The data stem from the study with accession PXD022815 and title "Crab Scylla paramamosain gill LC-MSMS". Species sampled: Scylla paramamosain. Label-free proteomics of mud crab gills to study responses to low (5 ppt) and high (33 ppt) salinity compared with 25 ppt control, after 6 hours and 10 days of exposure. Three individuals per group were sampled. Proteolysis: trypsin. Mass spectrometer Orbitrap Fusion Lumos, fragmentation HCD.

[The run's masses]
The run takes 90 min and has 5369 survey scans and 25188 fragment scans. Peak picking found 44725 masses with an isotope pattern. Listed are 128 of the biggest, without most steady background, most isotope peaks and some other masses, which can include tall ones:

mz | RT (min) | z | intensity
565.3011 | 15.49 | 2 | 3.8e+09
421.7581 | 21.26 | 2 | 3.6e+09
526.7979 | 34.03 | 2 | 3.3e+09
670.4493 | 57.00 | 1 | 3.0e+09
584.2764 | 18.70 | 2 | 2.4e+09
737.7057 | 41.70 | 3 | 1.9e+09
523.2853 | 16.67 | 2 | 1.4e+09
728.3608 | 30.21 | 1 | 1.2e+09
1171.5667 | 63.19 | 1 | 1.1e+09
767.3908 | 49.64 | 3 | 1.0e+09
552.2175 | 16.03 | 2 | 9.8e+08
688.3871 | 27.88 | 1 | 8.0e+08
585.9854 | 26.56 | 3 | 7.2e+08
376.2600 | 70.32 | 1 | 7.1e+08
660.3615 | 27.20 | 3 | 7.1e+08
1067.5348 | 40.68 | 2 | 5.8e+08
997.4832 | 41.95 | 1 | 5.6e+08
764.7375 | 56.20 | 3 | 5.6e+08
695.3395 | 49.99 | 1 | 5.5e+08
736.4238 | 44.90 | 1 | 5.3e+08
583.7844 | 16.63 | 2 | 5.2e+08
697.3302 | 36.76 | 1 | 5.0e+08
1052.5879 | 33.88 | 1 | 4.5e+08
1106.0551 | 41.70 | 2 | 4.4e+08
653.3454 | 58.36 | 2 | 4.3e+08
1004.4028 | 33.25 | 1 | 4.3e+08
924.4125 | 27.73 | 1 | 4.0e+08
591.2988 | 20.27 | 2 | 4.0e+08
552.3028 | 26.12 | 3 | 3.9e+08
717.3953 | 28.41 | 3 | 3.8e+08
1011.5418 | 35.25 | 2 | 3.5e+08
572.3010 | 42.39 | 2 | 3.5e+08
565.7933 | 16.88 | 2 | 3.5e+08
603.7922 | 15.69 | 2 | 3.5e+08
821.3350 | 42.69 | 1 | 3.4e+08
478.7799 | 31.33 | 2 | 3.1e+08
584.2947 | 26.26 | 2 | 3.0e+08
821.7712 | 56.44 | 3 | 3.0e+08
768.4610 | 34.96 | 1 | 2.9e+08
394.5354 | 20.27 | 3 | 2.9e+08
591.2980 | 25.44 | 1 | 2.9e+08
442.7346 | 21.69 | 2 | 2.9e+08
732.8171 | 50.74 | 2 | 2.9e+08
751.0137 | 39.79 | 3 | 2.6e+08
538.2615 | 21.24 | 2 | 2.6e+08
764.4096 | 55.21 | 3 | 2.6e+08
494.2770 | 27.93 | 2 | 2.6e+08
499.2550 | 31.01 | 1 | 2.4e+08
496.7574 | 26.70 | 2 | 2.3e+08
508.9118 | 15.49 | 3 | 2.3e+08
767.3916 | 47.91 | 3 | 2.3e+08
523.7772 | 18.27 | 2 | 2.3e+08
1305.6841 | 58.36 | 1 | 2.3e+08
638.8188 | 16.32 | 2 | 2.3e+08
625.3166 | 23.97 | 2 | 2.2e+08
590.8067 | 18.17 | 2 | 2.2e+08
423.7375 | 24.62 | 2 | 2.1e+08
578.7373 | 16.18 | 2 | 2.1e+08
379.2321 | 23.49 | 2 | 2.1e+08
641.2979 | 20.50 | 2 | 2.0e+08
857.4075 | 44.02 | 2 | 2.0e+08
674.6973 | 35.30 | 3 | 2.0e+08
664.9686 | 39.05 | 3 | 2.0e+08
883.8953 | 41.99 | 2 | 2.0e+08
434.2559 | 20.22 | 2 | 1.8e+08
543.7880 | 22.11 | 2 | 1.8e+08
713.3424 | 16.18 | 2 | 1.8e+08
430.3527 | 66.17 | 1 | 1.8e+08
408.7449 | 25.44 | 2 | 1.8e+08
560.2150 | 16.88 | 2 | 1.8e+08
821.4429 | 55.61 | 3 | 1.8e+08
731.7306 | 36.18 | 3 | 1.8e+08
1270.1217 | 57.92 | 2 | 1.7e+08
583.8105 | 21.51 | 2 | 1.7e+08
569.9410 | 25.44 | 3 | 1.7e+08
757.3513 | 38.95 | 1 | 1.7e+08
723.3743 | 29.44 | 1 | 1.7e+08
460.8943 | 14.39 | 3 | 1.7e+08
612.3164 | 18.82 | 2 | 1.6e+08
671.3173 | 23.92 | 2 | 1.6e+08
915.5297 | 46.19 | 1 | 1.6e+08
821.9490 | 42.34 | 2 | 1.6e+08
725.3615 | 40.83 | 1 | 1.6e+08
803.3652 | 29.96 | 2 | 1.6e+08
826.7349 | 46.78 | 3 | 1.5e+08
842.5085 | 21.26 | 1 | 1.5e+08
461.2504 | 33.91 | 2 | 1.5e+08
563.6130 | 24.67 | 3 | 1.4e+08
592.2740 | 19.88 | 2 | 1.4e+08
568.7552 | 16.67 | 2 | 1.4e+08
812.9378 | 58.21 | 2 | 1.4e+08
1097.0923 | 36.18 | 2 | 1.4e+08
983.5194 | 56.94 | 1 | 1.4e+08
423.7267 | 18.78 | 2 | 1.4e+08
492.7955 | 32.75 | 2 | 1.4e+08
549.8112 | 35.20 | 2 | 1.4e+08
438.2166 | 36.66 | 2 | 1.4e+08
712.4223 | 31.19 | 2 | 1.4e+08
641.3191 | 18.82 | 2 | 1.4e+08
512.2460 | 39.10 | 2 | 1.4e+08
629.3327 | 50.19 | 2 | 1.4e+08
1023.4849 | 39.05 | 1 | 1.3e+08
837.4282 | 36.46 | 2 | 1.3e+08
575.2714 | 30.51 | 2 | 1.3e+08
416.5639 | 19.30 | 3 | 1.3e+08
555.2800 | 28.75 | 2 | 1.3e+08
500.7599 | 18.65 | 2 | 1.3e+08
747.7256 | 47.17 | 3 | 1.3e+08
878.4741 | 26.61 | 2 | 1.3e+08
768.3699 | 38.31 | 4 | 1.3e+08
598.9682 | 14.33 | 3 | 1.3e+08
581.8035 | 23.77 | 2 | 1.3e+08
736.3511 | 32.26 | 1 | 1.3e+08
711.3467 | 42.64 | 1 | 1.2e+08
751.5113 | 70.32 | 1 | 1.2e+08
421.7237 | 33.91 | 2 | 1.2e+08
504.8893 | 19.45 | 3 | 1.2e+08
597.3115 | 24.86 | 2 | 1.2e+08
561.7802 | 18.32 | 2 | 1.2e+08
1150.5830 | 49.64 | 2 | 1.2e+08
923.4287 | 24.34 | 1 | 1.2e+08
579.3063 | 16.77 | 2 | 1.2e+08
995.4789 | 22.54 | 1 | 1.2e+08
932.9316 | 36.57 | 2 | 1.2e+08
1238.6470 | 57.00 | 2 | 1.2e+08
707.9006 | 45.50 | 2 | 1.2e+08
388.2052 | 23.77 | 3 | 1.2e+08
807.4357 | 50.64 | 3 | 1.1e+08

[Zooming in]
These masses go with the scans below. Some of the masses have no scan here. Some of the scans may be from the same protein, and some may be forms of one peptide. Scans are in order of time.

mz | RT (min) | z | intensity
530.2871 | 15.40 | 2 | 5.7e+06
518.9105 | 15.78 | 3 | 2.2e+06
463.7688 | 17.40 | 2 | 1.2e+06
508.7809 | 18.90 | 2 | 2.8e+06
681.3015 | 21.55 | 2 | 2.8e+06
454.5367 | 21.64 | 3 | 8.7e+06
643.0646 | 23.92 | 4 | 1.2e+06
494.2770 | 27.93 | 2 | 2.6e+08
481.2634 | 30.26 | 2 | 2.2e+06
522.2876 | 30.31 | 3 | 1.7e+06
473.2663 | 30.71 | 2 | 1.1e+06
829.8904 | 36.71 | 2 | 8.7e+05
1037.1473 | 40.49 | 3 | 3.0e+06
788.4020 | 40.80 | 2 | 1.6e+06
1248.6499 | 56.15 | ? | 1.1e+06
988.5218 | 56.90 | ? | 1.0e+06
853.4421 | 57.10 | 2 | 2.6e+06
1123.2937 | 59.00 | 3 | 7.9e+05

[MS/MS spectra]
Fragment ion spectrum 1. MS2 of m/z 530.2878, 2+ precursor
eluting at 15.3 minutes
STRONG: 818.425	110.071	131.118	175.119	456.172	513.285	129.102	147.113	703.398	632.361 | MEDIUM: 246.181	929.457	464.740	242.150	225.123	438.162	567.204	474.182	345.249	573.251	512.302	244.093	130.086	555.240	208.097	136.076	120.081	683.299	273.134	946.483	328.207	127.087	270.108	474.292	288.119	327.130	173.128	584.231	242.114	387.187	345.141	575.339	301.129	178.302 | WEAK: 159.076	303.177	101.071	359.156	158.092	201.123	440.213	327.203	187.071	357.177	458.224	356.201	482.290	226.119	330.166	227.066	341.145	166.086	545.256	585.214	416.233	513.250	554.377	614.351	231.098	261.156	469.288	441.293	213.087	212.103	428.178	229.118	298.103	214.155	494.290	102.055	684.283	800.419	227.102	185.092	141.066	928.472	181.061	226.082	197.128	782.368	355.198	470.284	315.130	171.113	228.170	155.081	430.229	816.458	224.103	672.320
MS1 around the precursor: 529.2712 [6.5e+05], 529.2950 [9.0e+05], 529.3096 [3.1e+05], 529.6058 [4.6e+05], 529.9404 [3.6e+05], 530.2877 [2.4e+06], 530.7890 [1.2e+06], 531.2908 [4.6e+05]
Top candidate: IQDAGTEVVK
ID confidence: firm
Source protein: Malate dehydrogenase, mitochondrial (O3P69_005965, A0AAW0U470)
Peak assignments: Imm-Q = 101.07; Imm-E = 102.06; y1-H2O = 129.10; y1-NH3 = 130.09; y1 = 147.11; a2 = 214.16; b2-NH3 = 225.12; y2-H2O = 228.17; b2 = 242.15; internal DAG = 244.09; y2 = 246.18; internal GTE-H2O = 270.11; internal GTE = 288.12; internal QDA = 315.13; internal TEV = 330.17; internal DAGT = 345.14; y3 = 345.25; b3 = 357.18; internal AGTE = 359.16; internal GTEV = 387.19; y9-H2O^2 = 464.74; y4 = 474.29; y5 = 575.34; y6-H2O = 614.35; y6 = 632.36; y7 = 703.40; y8-H2O = 800.42; y8 = 818.43; y9-H2O = 928.47; y9-NH3 = 929.46; y9 = 946.48

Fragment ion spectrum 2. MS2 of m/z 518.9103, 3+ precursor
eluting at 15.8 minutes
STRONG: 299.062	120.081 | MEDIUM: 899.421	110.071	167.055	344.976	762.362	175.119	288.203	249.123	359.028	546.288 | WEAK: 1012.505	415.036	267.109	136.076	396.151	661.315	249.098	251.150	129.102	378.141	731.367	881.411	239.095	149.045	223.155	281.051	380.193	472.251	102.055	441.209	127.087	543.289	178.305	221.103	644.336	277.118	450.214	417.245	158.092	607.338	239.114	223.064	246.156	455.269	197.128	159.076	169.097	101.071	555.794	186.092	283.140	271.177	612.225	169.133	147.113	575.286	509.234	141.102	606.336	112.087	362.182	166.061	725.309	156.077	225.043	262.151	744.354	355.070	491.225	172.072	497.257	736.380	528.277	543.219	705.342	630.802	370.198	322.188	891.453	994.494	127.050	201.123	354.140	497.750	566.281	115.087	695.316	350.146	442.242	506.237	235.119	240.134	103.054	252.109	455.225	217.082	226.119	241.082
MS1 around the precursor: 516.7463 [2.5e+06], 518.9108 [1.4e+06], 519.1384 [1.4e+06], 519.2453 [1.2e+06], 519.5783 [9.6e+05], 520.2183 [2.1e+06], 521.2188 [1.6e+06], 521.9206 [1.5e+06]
Top candidate: FEEHLHTDEEIR
ID confidence: firm
Source protein: Acireductone dioxygenase (O3P69_000518, A0AAW0UTM3)
Peak assignments: Imm-E = 102.06; Imm-H = 110.07; Imm-R-NH3 = 112.09; Imm-F = 120.08; y1-NH3 = 158.09; y1 = 175.12; internal TD = 217.08; internal HT-H2O = 221.10; internal HL-CO = 223.16; internal HT = 239.11; internal EH-H2O = 249.10; a2 = 249.12; internal HL = 251.15; internal EH = 267.11; y2-NH3 = 271.18; b2 = 277.12; y2 = 288.20; internal HTD = 354.14; internal EHL-H2O = 362.18; internal EEH-H2O = 378.14; internal EHL = 380.19; internal EEH = 396.15; y3 = 417.25; y7-H2O^2 = 441.21; y7^2 = 450.21; y8-H2O^2 = 497.75; internal EEHL = 509.23; y4-H2O = 528.28; b4 = 543.22; y4 = 546.29; y9-H2O^2 = 566.28; y9^2 = 575.29; y10-H2O^2 = 630.80; y5 = 661.32; y11-H2O^2 = 695.32; y6-H2O = 744.35; y6 = 762.36; y7-H2O = 881.41; y7 = 899.42; y8-H2O = 994.49; y8 = 1012.51

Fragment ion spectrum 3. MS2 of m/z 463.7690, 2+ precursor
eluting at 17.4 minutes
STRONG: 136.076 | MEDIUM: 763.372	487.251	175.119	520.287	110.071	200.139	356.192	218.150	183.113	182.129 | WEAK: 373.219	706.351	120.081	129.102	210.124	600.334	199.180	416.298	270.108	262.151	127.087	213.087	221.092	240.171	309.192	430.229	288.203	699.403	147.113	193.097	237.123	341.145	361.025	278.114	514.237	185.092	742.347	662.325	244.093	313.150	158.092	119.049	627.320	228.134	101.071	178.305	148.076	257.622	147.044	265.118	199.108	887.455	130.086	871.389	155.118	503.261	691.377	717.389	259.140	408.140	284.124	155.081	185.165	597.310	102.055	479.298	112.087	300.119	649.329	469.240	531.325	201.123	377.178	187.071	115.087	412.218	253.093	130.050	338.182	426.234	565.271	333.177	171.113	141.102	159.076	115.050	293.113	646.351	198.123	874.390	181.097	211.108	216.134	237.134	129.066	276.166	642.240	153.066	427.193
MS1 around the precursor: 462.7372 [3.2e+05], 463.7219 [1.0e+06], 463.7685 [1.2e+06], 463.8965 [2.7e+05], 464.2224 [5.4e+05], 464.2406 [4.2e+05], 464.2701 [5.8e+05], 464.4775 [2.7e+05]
Top candidate: QVVLGPDAK
ID confidence: firm
Source protein: Nucleoplasmin core domain-containing protein (O3P69_009217, A0AAW0TBZ1)
Peak assignments: a1 = 101.07; y1-H2O = 129.10; y1-NH3 = 130.09; y1 = 147.11; a2 = 200.14; y2-NH3 = 201.12; b2-H2O = 210.12; b2-NH3 = 211.11; y2 = 218.15; b2 = 228.13; b3-H2O = 309.19; y3 = 333.18; y4-H2O = 412.22; y4 = 430.23; y5-H2O = 469.24; b5-H2O = 479.30; y5 = 487.25; y6 = 600.33; b7-H2O = 691.38; y7 = 699.40

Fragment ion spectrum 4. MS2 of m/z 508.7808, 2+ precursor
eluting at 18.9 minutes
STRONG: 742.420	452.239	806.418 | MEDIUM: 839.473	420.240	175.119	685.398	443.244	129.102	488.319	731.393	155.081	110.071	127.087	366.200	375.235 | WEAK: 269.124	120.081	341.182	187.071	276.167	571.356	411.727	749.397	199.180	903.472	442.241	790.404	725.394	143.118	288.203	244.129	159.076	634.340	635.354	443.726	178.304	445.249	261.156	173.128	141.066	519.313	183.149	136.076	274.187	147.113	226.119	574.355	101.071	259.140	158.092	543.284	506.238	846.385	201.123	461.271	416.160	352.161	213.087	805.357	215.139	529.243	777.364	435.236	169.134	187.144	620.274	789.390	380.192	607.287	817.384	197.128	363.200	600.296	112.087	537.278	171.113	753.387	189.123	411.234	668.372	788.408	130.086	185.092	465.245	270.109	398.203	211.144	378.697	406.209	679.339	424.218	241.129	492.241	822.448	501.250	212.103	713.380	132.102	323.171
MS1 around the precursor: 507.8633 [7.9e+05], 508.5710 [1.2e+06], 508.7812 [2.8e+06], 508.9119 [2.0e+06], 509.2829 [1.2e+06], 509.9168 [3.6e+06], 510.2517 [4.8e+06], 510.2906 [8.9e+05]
Top candidate: IPGNM(ox)LVTR
ID confidence: firm
Source protein: Transferrin-like domain-containing protein (O3P69_000894, A0AAW0UVA1)
Peak assignments: Imm-R-NH3 = 112.09; y1-NH3 = 158.09; y1 = 175.12; a2 = 183.15; b2 = 211.14; y2-NH3 = 259.14; internal PGN = 269.12; y2 = 276.17; y6-H2O^2 = 366.20; y3 = 375.24; internal PGNM(ox) = 416.16; y8-CH4SO^2 = 420.24; y8-NH3^2 = 443.73; y8^2 = 452.24; b5-CH4SO = 465.25; y4 = 488.32; a5 = 501.25; b5 = 529.24; y5-CH4SO = 571.36; y5 = 635.35; y6-CH4SO = 685.40; y6-H2O = 731.39; y7-CH4SO = 742.42; y6 = 749.40; y7-H2O = 788.41; y7-NH3 = 789.39; y7 = 806.42; y8-CH4SO = 839.47; y8 = 903.47

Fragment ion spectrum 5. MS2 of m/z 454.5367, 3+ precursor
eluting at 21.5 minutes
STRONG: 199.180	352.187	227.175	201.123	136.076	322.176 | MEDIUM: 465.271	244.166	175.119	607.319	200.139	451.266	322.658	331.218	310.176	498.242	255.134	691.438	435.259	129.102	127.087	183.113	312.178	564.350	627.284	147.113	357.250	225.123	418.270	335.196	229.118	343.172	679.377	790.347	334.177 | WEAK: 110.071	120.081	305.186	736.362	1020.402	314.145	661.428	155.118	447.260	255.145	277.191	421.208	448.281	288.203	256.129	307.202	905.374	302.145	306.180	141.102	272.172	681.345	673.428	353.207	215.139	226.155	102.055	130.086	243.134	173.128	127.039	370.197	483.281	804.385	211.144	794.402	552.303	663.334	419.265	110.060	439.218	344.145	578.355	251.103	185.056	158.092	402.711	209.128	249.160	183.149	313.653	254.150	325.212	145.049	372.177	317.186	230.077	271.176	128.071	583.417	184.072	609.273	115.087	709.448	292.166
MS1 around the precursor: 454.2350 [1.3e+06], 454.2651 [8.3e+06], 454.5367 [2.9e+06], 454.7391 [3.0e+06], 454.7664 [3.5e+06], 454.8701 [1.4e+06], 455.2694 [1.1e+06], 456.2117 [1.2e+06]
Top candidate: IDLDDYEGEHR
ID confidence: firm
Source protein: Fibrinogen C-terminal domain-containing protein (O3P69_005722, A0AAW0U8G1)
Peak assignments: Imm-E = 102.06; Imm-H = 110.07; Imm-Y = 136.08; y1-NH3 = 158.09; y1 = 175.12; a2 = 201.12; b2 = 229.12; y2 = 312.18; y5^2 = 314.15; b4-H2O = 439.22; y4 = 498.24; y5-H2O = 609.27; y5 = 627.28; y6 = 790.35; y7 = 905.37; y8 = 1020.40
Likely also present: NDDIYLR (2+), giving b2 = 230.08; y2 = 288.20; y3 = 451.27; y4 = 564.35; y5 = 679.38; y6 = 794.40

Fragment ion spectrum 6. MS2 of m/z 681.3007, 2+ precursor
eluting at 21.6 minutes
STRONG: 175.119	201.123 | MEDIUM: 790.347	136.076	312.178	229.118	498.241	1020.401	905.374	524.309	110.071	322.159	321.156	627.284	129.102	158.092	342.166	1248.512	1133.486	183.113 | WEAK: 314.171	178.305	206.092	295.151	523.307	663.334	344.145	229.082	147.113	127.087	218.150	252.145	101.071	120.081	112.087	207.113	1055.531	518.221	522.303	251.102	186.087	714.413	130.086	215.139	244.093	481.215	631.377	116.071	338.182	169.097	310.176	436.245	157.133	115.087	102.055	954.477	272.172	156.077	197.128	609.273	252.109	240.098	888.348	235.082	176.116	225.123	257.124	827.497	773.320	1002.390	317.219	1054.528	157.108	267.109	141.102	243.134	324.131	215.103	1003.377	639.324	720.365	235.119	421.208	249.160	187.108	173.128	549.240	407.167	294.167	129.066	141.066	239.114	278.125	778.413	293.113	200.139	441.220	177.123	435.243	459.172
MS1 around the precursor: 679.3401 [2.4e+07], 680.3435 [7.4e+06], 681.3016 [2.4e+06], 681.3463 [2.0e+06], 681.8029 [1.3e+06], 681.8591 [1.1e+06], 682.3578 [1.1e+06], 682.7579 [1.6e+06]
Same neutral mass as scan 5, in a different charge state and at about the same time. The peaks in common include that scan's b2, y1, y2, y4, y5, y6, y7 and y8.
Top candidate: IDLDDYEGEHR
ID confidence: firm
Source protein: Fibrinogen C-terminal domain-containing protein (O3P69_005722, A0AAW0U8G1)
Peak assignments: Imm-E = 102.06; Imm-H = 110.07; Imm-R-NH3 = 112.09; Imm-Y = 136.08; y1-H2O = 157.11; y1-NH3 = 158.09; y1 = 175.12; a2 = 201.12; b2 = 229.12; internal EH-CO = 239.11; internal EH = 267.11; internal YE = 293.11; y2-H2O = 294.17; y2-NH3 = 295.15; y2 = 312.18; internal GEH = 324.13; internal DLD = 344.15; y3 = 441.22; internal DLDD = 459.17; y4-NH3 = 481.22; y4 = 498.24; y5-H2O = 609.27; y5 = 627.28; y6-NH3 = 773.32; y6 = 790.35; y7-NH3 = 888.35; y7 = 905.37; y8-H2O = 1002.39; y8-NH3 = 1003.38; y8 = 1020.40; y9 = 1133.49; y10 = 1248.51

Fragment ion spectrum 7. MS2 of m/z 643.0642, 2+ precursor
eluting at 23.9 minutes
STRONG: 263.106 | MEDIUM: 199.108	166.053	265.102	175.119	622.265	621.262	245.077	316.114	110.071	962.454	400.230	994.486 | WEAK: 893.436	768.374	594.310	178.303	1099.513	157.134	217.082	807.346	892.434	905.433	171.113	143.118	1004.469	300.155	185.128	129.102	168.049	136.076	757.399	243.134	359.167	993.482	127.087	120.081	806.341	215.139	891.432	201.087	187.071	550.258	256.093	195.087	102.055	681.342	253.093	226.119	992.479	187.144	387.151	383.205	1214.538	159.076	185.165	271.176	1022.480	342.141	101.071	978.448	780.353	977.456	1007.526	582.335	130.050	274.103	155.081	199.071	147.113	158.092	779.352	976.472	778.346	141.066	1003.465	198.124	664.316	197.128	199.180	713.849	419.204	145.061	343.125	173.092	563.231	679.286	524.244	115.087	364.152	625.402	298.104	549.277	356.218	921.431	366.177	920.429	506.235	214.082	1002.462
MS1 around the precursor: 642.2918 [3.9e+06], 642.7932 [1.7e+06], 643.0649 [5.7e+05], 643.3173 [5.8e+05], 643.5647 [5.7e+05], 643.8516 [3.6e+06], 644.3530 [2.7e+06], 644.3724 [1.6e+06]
Top candidate: no peptide assigned

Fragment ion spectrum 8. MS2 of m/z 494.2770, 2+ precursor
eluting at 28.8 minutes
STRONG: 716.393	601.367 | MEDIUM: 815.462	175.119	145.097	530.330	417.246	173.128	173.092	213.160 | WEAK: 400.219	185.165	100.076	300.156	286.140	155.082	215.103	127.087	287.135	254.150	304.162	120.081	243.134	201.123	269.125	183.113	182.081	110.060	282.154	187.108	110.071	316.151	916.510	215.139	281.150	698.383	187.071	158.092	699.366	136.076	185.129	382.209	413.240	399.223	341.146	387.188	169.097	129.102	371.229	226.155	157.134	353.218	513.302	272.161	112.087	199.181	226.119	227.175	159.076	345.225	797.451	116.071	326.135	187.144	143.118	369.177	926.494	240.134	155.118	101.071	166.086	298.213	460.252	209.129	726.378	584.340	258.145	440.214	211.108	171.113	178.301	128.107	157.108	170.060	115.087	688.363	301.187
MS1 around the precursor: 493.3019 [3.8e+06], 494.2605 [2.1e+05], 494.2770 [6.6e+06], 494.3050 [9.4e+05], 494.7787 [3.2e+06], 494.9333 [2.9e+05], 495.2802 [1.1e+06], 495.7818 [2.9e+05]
Top candidate: VTVLDN(deam)GLR
ID confidence: tentative
Source protein: Mitochondrial-processing peptidase subunit beta (O3P69_004166, A0AAW0UGF3), if the peptide is right
Peak assignments: Imm-R-NH3 = 112.09; y1-H2O = 157.11; y1-NH3 = 158.09; a2 = 173.13; y1 = 175.12; b2-H2O = 183.11; b2 = 201.12; y3 = 345.23; y4 = 460.25; y6 = 688.36

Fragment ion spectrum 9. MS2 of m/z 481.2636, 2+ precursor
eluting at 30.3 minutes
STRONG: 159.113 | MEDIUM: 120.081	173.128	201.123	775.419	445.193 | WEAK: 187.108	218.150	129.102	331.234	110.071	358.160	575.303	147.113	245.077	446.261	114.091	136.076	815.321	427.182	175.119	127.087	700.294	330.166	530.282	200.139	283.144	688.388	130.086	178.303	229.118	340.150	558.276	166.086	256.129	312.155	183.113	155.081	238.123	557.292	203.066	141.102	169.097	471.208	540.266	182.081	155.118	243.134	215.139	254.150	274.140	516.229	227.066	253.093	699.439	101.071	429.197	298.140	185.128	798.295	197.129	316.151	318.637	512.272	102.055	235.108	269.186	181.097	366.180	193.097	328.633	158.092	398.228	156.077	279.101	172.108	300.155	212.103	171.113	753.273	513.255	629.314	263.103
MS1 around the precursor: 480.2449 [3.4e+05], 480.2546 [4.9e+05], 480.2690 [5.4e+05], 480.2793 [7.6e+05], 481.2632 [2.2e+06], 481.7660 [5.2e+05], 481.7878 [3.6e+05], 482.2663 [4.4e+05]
Top candidate: SVSLEDLAK
ID confidence: firm
Source protein: Acireductone dioxygenase (O3P69_000518, A0AAW0UTM3)
Peak assignments: Imm-E = 102.06; y1-H2O = 129.10; y1-NH3 = 130.09; y1 = 147.11; a2 = 159.11; b2-H2O = 169.10; internal LA = 185.13; b2 = 187.11; y2-H2O = 200.14; y2-NH3 = 201.12; internal LE-CO = 215.14; y2 = 218.15; internal ED-H2O = 227.07; internal DL = 229.12; internal LE = 243.13; internal ED = 245.08; b3-H2O = 256.13; b3 = 274.14; internal DLA = 300.16; internal SLE-H2O = 312.16; internal SLE = 330.17; y3 = 331.23; internal LED-H2O = 340.15; internal LED = 358.16; internal EDLA = 429.20; internal SLED = 445.19; y4 = 446.26; y5-H2O = 557.29; y5-NH3 = 558.28; y5 = 575.30; y6 = 688.39; y7 = 775.42

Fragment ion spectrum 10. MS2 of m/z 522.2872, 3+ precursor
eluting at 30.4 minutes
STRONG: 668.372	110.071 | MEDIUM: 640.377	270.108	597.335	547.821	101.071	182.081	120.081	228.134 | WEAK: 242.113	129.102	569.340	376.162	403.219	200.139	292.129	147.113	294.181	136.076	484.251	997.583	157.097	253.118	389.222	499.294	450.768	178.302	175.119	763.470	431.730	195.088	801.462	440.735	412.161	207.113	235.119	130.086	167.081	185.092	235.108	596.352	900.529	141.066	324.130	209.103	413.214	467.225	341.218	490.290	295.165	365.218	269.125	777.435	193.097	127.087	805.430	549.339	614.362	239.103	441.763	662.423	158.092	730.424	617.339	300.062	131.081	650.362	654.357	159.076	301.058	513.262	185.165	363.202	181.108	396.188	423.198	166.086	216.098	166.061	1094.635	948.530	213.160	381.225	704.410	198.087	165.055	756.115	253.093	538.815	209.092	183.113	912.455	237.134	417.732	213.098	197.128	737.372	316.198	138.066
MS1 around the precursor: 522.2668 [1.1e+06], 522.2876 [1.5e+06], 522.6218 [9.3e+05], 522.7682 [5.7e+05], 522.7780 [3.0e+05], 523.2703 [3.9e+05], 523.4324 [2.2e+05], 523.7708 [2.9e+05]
Top candidate: ASQPSPPHTIALAFK
ID confidence: firm
Source protein: 5-formyltetrahydrofolate cyclo-ligase (O3P69_005631, A0AAW0U9N3)
Peak assignments: Imm-Q = 101.07; Imm-H = 110.07; Imm-F = 120.08; y1-H2O = 129.10; y1-NH3 = 130.09; a2 = 131.08; b2-H2O = 141.07; y1 = 147.11; b2 = 159.08; y3^2 = 183.11; b3-H2O = 269.13; b3-NH3 = 270.11; y2 = 294.18; y3 = 365.22; y8-H2O^2 = 441.76; y8^2 = 450.77; y9-H2O^2 = 490.29; y9^2 = 499.29; y10-H2O^2 = 538.82; y10^2 = 547.82; y5 = 549.34; internal PPHTIA = 617.34; y6 = 662.42; y7 = 763.47; y8 = 900.53; y9 = 997.58; y10 = 1094.64

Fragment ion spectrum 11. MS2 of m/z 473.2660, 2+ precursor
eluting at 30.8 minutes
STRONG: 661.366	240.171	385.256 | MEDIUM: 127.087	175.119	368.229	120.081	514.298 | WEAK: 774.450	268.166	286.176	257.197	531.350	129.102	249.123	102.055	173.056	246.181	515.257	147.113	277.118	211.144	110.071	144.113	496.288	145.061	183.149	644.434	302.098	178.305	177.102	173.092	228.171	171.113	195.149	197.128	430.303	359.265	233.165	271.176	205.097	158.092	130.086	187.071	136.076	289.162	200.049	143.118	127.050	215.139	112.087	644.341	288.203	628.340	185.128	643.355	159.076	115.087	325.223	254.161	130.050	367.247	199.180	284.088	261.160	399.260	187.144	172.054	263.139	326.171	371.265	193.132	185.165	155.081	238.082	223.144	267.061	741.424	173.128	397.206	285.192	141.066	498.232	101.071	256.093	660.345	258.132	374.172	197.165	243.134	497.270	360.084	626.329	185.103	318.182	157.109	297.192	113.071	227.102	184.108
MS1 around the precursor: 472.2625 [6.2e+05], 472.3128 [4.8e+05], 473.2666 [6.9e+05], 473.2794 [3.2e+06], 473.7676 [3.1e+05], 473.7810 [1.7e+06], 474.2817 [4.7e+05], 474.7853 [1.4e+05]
Top candidate: DGEITALVK
ID confidence: good
Source protein: PDZ domain-containing protein (O3P69_002465, A0AAW0ULX0)
Peak assignments: Imm-E = 102.06; y1-H2O = 129.10; y1-NH3 = 130.09; a2 = 145.06; y1 = 147.11; b2 = 173.06; y2-H2O = 228.17; y2 = 246.18; b3-H2O = 284.09; b3 = 302.10; y3 = 359.27; y4 = 430.30; y5 = 531.35; y6 = 644.43

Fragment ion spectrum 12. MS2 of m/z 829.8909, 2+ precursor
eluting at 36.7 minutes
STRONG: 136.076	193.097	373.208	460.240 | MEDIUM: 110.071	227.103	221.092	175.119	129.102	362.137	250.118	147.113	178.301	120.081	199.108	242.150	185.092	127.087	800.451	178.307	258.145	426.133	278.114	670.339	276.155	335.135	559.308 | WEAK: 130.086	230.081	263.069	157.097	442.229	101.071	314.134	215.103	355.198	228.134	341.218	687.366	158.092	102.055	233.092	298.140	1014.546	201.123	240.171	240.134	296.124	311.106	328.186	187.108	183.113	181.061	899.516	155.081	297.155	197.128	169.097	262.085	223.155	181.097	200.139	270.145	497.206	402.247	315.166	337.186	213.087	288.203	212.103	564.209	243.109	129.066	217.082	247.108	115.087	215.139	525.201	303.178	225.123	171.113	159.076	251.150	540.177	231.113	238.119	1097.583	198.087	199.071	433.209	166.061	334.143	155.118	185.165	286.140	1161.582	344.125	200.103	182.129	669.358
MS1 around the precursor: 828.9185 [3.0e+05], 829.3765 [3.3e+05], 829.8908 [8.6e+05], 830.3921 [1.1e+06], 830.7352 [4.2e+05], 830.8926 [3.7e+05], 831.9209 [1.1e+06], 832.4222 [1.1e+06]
Top candidate: GYNYM(ox)DVIQVSPEK
ID confidence: firm
Source protein: Acireductone dioxygenase (O3P69_000518, A0AAW0UTM3)
Peak assignments: Imm-Q = 101.07; Imm-E = 102.06; y1-H2O = 129.10; y1-NH3 = 130.09; Imm-Y = 136.08; y1 = 147.11; internal SP-CO = 157.10; internal VS-H2O = 169.10; internal SP = 185.09; internal VS = 187.11; a2 = 193.10; internal PE-CO = 199.11; internal QV-CO = 200.14; internal DV = 215.10; b2 = 221.09; internal PE = 227.10; internal QV = 228.13; internal IQ = 242.15; internal YN-CO = 250.12; y2-H2O = 258.15; internal M(ox)D = 263.07; y2 = 276.16; internal YN = 278.11; internal SPE-H2O = 296.12; internal QVS-H2O = 297.16; internal YM(ox) = 311.11; internal SPE = 314.13; internal QVS = 315.17; internal DVI = 328.19; b3 = 335.14; internal VIQ = 341.22; y3-H2O = 355.20; internal M(ox)DV = 362.14; y3 = 373.21; internal YM(ox)D = 426.13; y4-H2O = 442.23; y4 = 460.24; internal YM(ox)DV = 525.20; internal NYM(ox)D = 540.18; y5 = 559.31; y6-H2O = 669.36; y6-NH3 = 670.34; y6 = 687.37; y7 = 800.45; y8 = 899.52; y9 = 1014.55; y10-CH4SO = 1097.58; y10 = 1161.58

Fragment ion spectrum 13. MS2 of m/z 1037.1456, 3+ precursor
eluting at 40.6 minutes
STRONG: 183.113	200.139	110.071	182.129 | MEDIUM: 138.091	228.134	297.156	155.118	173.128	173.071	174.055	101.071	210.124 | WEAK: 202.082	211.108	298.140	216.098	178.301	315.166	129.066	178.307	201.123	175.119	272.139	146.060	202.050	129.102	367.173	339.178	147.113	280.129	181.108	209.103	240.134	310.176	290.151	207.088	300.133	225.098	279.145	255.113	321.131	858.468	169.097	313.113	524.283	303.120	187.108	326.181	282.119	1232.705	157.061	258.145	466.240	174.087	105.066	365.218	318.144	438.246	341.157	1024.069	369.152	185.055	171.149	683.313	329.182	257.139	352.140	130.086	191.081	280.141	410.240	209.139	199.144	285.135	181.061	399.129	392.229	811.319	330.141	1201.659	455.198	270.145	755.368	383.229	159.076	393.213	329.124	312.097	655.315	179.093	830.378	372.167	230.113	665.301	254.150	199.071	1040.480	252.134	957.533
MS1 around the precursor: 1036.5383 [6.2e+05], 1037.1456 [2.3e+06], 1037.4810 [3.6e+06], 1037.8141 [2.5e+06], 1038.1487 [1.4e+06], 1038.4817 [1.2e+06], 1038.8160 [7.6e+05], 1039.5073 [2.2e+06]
Top candidate: unidentified

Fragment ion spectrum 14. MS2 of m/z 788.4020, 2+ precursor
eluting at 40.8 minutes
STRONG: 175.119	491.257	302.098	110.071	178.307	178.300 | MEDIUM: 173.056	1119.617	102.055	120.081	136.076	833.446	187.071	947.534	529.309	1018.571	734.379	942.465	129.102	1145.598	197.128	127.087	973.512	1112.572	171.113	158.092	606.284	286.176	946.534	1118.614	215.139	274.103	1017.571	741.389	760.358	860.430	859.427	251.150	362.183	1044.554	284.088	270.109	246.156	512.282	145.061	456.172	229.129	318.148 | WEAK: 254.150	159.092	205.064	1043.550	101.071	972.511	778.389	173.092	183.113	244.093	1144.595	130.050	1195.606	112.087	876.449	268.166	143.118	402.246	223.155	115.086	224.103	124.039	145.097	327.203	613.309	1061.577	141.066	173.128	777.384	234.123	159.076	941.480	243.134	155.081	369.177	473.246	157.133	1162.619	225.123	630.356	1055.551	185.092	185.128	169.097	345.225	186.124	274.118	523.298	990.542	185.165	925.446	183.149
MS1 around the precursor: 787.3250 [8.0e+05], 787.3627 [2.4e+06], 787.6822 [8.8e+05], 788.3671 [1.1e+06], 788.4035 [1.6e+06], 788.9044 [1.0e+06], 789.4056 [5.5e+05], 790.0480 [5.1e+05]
Top candidate: unassigned

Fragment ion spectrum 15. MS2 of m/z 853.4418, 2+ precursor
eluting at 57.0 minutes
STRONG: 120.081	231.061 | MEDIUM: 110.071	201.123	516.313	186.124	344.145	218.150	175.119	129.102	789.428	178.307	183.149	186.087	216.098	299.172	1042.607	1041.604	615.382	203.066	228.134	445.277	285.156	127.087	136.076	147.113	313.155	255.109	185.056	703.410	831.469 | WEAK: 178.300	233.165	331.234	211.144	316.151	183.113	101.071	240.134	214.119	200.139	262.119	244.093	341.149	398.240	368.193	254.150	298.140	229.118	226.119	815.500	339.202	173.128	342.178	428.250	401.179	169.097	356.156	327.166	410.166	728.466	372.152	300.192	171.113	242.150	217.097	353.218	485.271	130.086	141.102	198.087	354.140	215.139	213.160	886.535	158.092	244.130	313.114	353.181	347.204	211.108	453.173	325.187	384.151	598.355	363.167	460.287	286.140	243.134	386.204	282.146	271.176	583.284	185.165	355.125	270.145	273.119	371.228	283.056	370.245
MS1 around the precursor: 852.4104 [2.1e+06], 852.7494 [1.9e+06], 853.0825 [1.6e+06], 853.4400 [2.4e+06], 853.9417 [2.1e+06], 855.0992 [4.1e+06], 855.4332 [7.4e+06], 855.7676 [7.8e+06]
Top candidate: DDLFNTNASIVANLAK
ID confidence: firm
Source protein: Malate dehydrogenase, mitochondrial (O3P69_005965, A0AAW0U470)
Peak assignments: Imm-F = 120.08; y1-H2O = 129.10; y1-NH3 = 130.09; y1 = 147.11; y2-H2O = 200.14; y2-NH3 = 201.12; a2 = 203.07; y2 = 218.15; b2 = 231.06; internal NAS-H2O = 255.11; internal NAS = 273.12; internal VAN = 285.16; internal ANL = 299.17; internal SIV = 300.19; a3 = 316.15; y3 = 331.23; b3 = 344.15; internal FNT = 363.17; internal ASIV = 371.23; internal NASI = 386.20; internal IVAN = 398.24; internal NTNA = 401.18; y4-NH3 = 428.25; y4 = 445.28; y5 = 516.31; y6-NH3 = 598.36; y6 = 615.38; y7 = 728.47; y8 = 815.50; y9 = 886.54

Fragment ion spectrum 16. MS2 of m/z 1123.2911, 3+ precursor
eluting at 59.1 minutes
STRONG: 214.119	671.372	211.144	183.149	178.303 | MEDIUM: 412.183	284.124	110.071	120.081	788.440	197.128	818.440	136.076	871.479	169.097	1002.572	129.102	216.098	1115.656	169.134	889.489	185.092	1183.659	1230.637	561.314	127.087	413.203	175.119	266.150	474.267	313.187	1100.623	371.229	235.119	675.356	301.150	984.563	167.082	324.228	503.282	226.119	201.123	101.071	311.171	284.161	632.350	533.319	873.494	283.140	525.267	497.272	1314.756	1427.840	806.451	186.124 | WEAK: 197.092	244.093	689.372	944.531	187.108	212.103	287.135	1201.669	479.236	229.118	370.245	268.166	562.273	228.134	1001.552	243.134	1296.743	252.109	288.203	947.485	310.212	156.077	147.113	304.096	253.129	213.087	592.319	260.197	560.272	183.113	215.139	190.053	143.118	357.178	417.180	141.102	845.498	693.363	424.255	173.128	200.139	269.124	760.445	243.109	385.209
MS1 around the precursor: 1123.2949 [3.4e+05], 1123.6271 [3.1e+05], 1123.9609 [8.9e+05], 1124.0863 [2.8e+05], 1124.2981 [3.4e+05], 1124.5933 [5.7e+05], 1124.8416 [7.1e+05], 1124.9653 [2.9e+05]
Top candidate: VNVPVIGGHAGVTIIPLISQATPSVEFPADQLK
ID confidence: firm
Source protein: Malate dehydrogenase, mitochondrial (O3P69_005965, A0AAW0U470)
Peak assignments: Imm-Q = 101.07; Imm-H = 110.07; Imm-F = 120.08; y1-H2O = 129.10; y1 = 147.11; a2 = 186.12; b2-NH3 = 197.09; b2 = 214.12; internal IGG = 228.13; internal GGH = 252.11; y2 = 260.20; internal PSV-H2O = 266.15; internal SQA-H2O = 269.12; internal QAT-H2O = 283.14; internal PAD = 284.12; internal PSV = 284.16; internal SQA = 287.14; internal QAT = 301.15; internal PVI = 310.21; internal NVP = 311.17; b3 = 313.19; internal IIP = 324.23; internal DQL = 357.18; y3-H2O = 370.25; y3-NH3 = 371.23; internal TPSV = 385.21; internal PADQ = 412.18; internal PSVE = 413.20; internal PVIGG = 424.26; y4 = 503.28; internal PADQL = 525.27; internal PSVEF = 560.27; internal PVIGGH = 561.31; y6 = 671.37; y7 = 818.44; a9 = 845.50; b9 = 873.49; b10 = 944.53; y8 = 947.49; b11 = 1001.55; b12 = 1100.62; b13-H2O = 1183.66; b13 = 1201.67; y11 = 1230.64; b14-H2O = 1296.74; b14 = 1314.76; b15 = 1427.84

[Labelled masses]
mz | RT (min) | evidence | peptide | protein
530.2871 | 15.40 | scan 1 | IQDAGTEVVK | Malate dehydrogenase, mitochondrial (A0AAW0U470)
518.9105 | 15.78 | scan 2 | FEEHLHTDEEIR | Acireductone dioxygenase (A0AAW0UTM3)
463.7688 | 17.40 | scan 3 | QVVLGPDAK | Nucleoplasmin core domain-containing protein (A0AAW0TBZ1)
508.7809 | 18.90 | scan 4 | IPGNM(ox)LVTR | Transferrin-like domain-containing protein (A0AAW0UVA1)
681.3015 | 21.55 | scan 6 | IDLDDYEGEHR | Fibrinogen C-terminal domain-containing protein (A0AAW0U8G1)
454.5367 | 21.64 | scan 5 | IDLDDYEGEHR | Fibrinogen C-terminal domain-containing protein (A0AAW0U8G1)
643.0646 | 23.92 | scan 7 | unassigned | -
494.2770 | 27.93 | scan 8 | VTVLDN(deam)GLR (uncertain) | Mitochondrial-processing peptidase subunit beta (A0AAW0UGF3), if the peptide is right
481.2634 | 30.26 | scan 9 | SVSLEDLAK | Acireductone dioxygenase (A0AAW0UTM3)
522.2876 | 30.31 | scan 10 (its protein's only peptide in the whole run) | ASQPSPPHTIALAFK | 5-formyltetrahydrofolate cyclo-ligase (A0AAW0U9N3) (rests on one peptide)
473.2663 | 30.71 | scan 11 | DGEITALVK | PDZ domain-containing protein (A0AAW0ULX0)
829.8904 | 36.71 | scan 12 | GYNYM(ox)DVIQVSPEK | Acireductone dioxygenase (A0AAW0UTM3)
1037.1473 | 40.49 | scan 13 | unassigned | -
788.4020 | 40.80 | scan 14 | unassigned | -
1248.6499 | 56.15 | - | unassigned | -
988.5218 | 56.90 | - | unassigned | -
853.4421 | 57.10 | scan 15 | DDLFNTNASIVANLAK | Malate dehydrogenase, mitochondrial (A0AAW0U470)
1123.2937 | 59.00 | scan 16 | VNVPVIGGHAGVTIIPLISQATPSVEFPADQLK | Malate dehydrogenase, mitochondrial (A0AAW0U470)

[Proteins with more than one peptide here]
- Scans 1, 15 and 16: 3 peptides of Malate dehydrogenase, mitochondrial (O3P69_005965, A0AAW0U470). These scans cover residues 114-129, 194-226 and 232-241 of its 412 residues.
- Scans 2, 9 and 12: 3 peptides of Acireductone dioxygenase (O3P69_000518, A0AAW0UTM3). These scans cover residues 80-88, 116-129 and 141-152 of its 238 residues.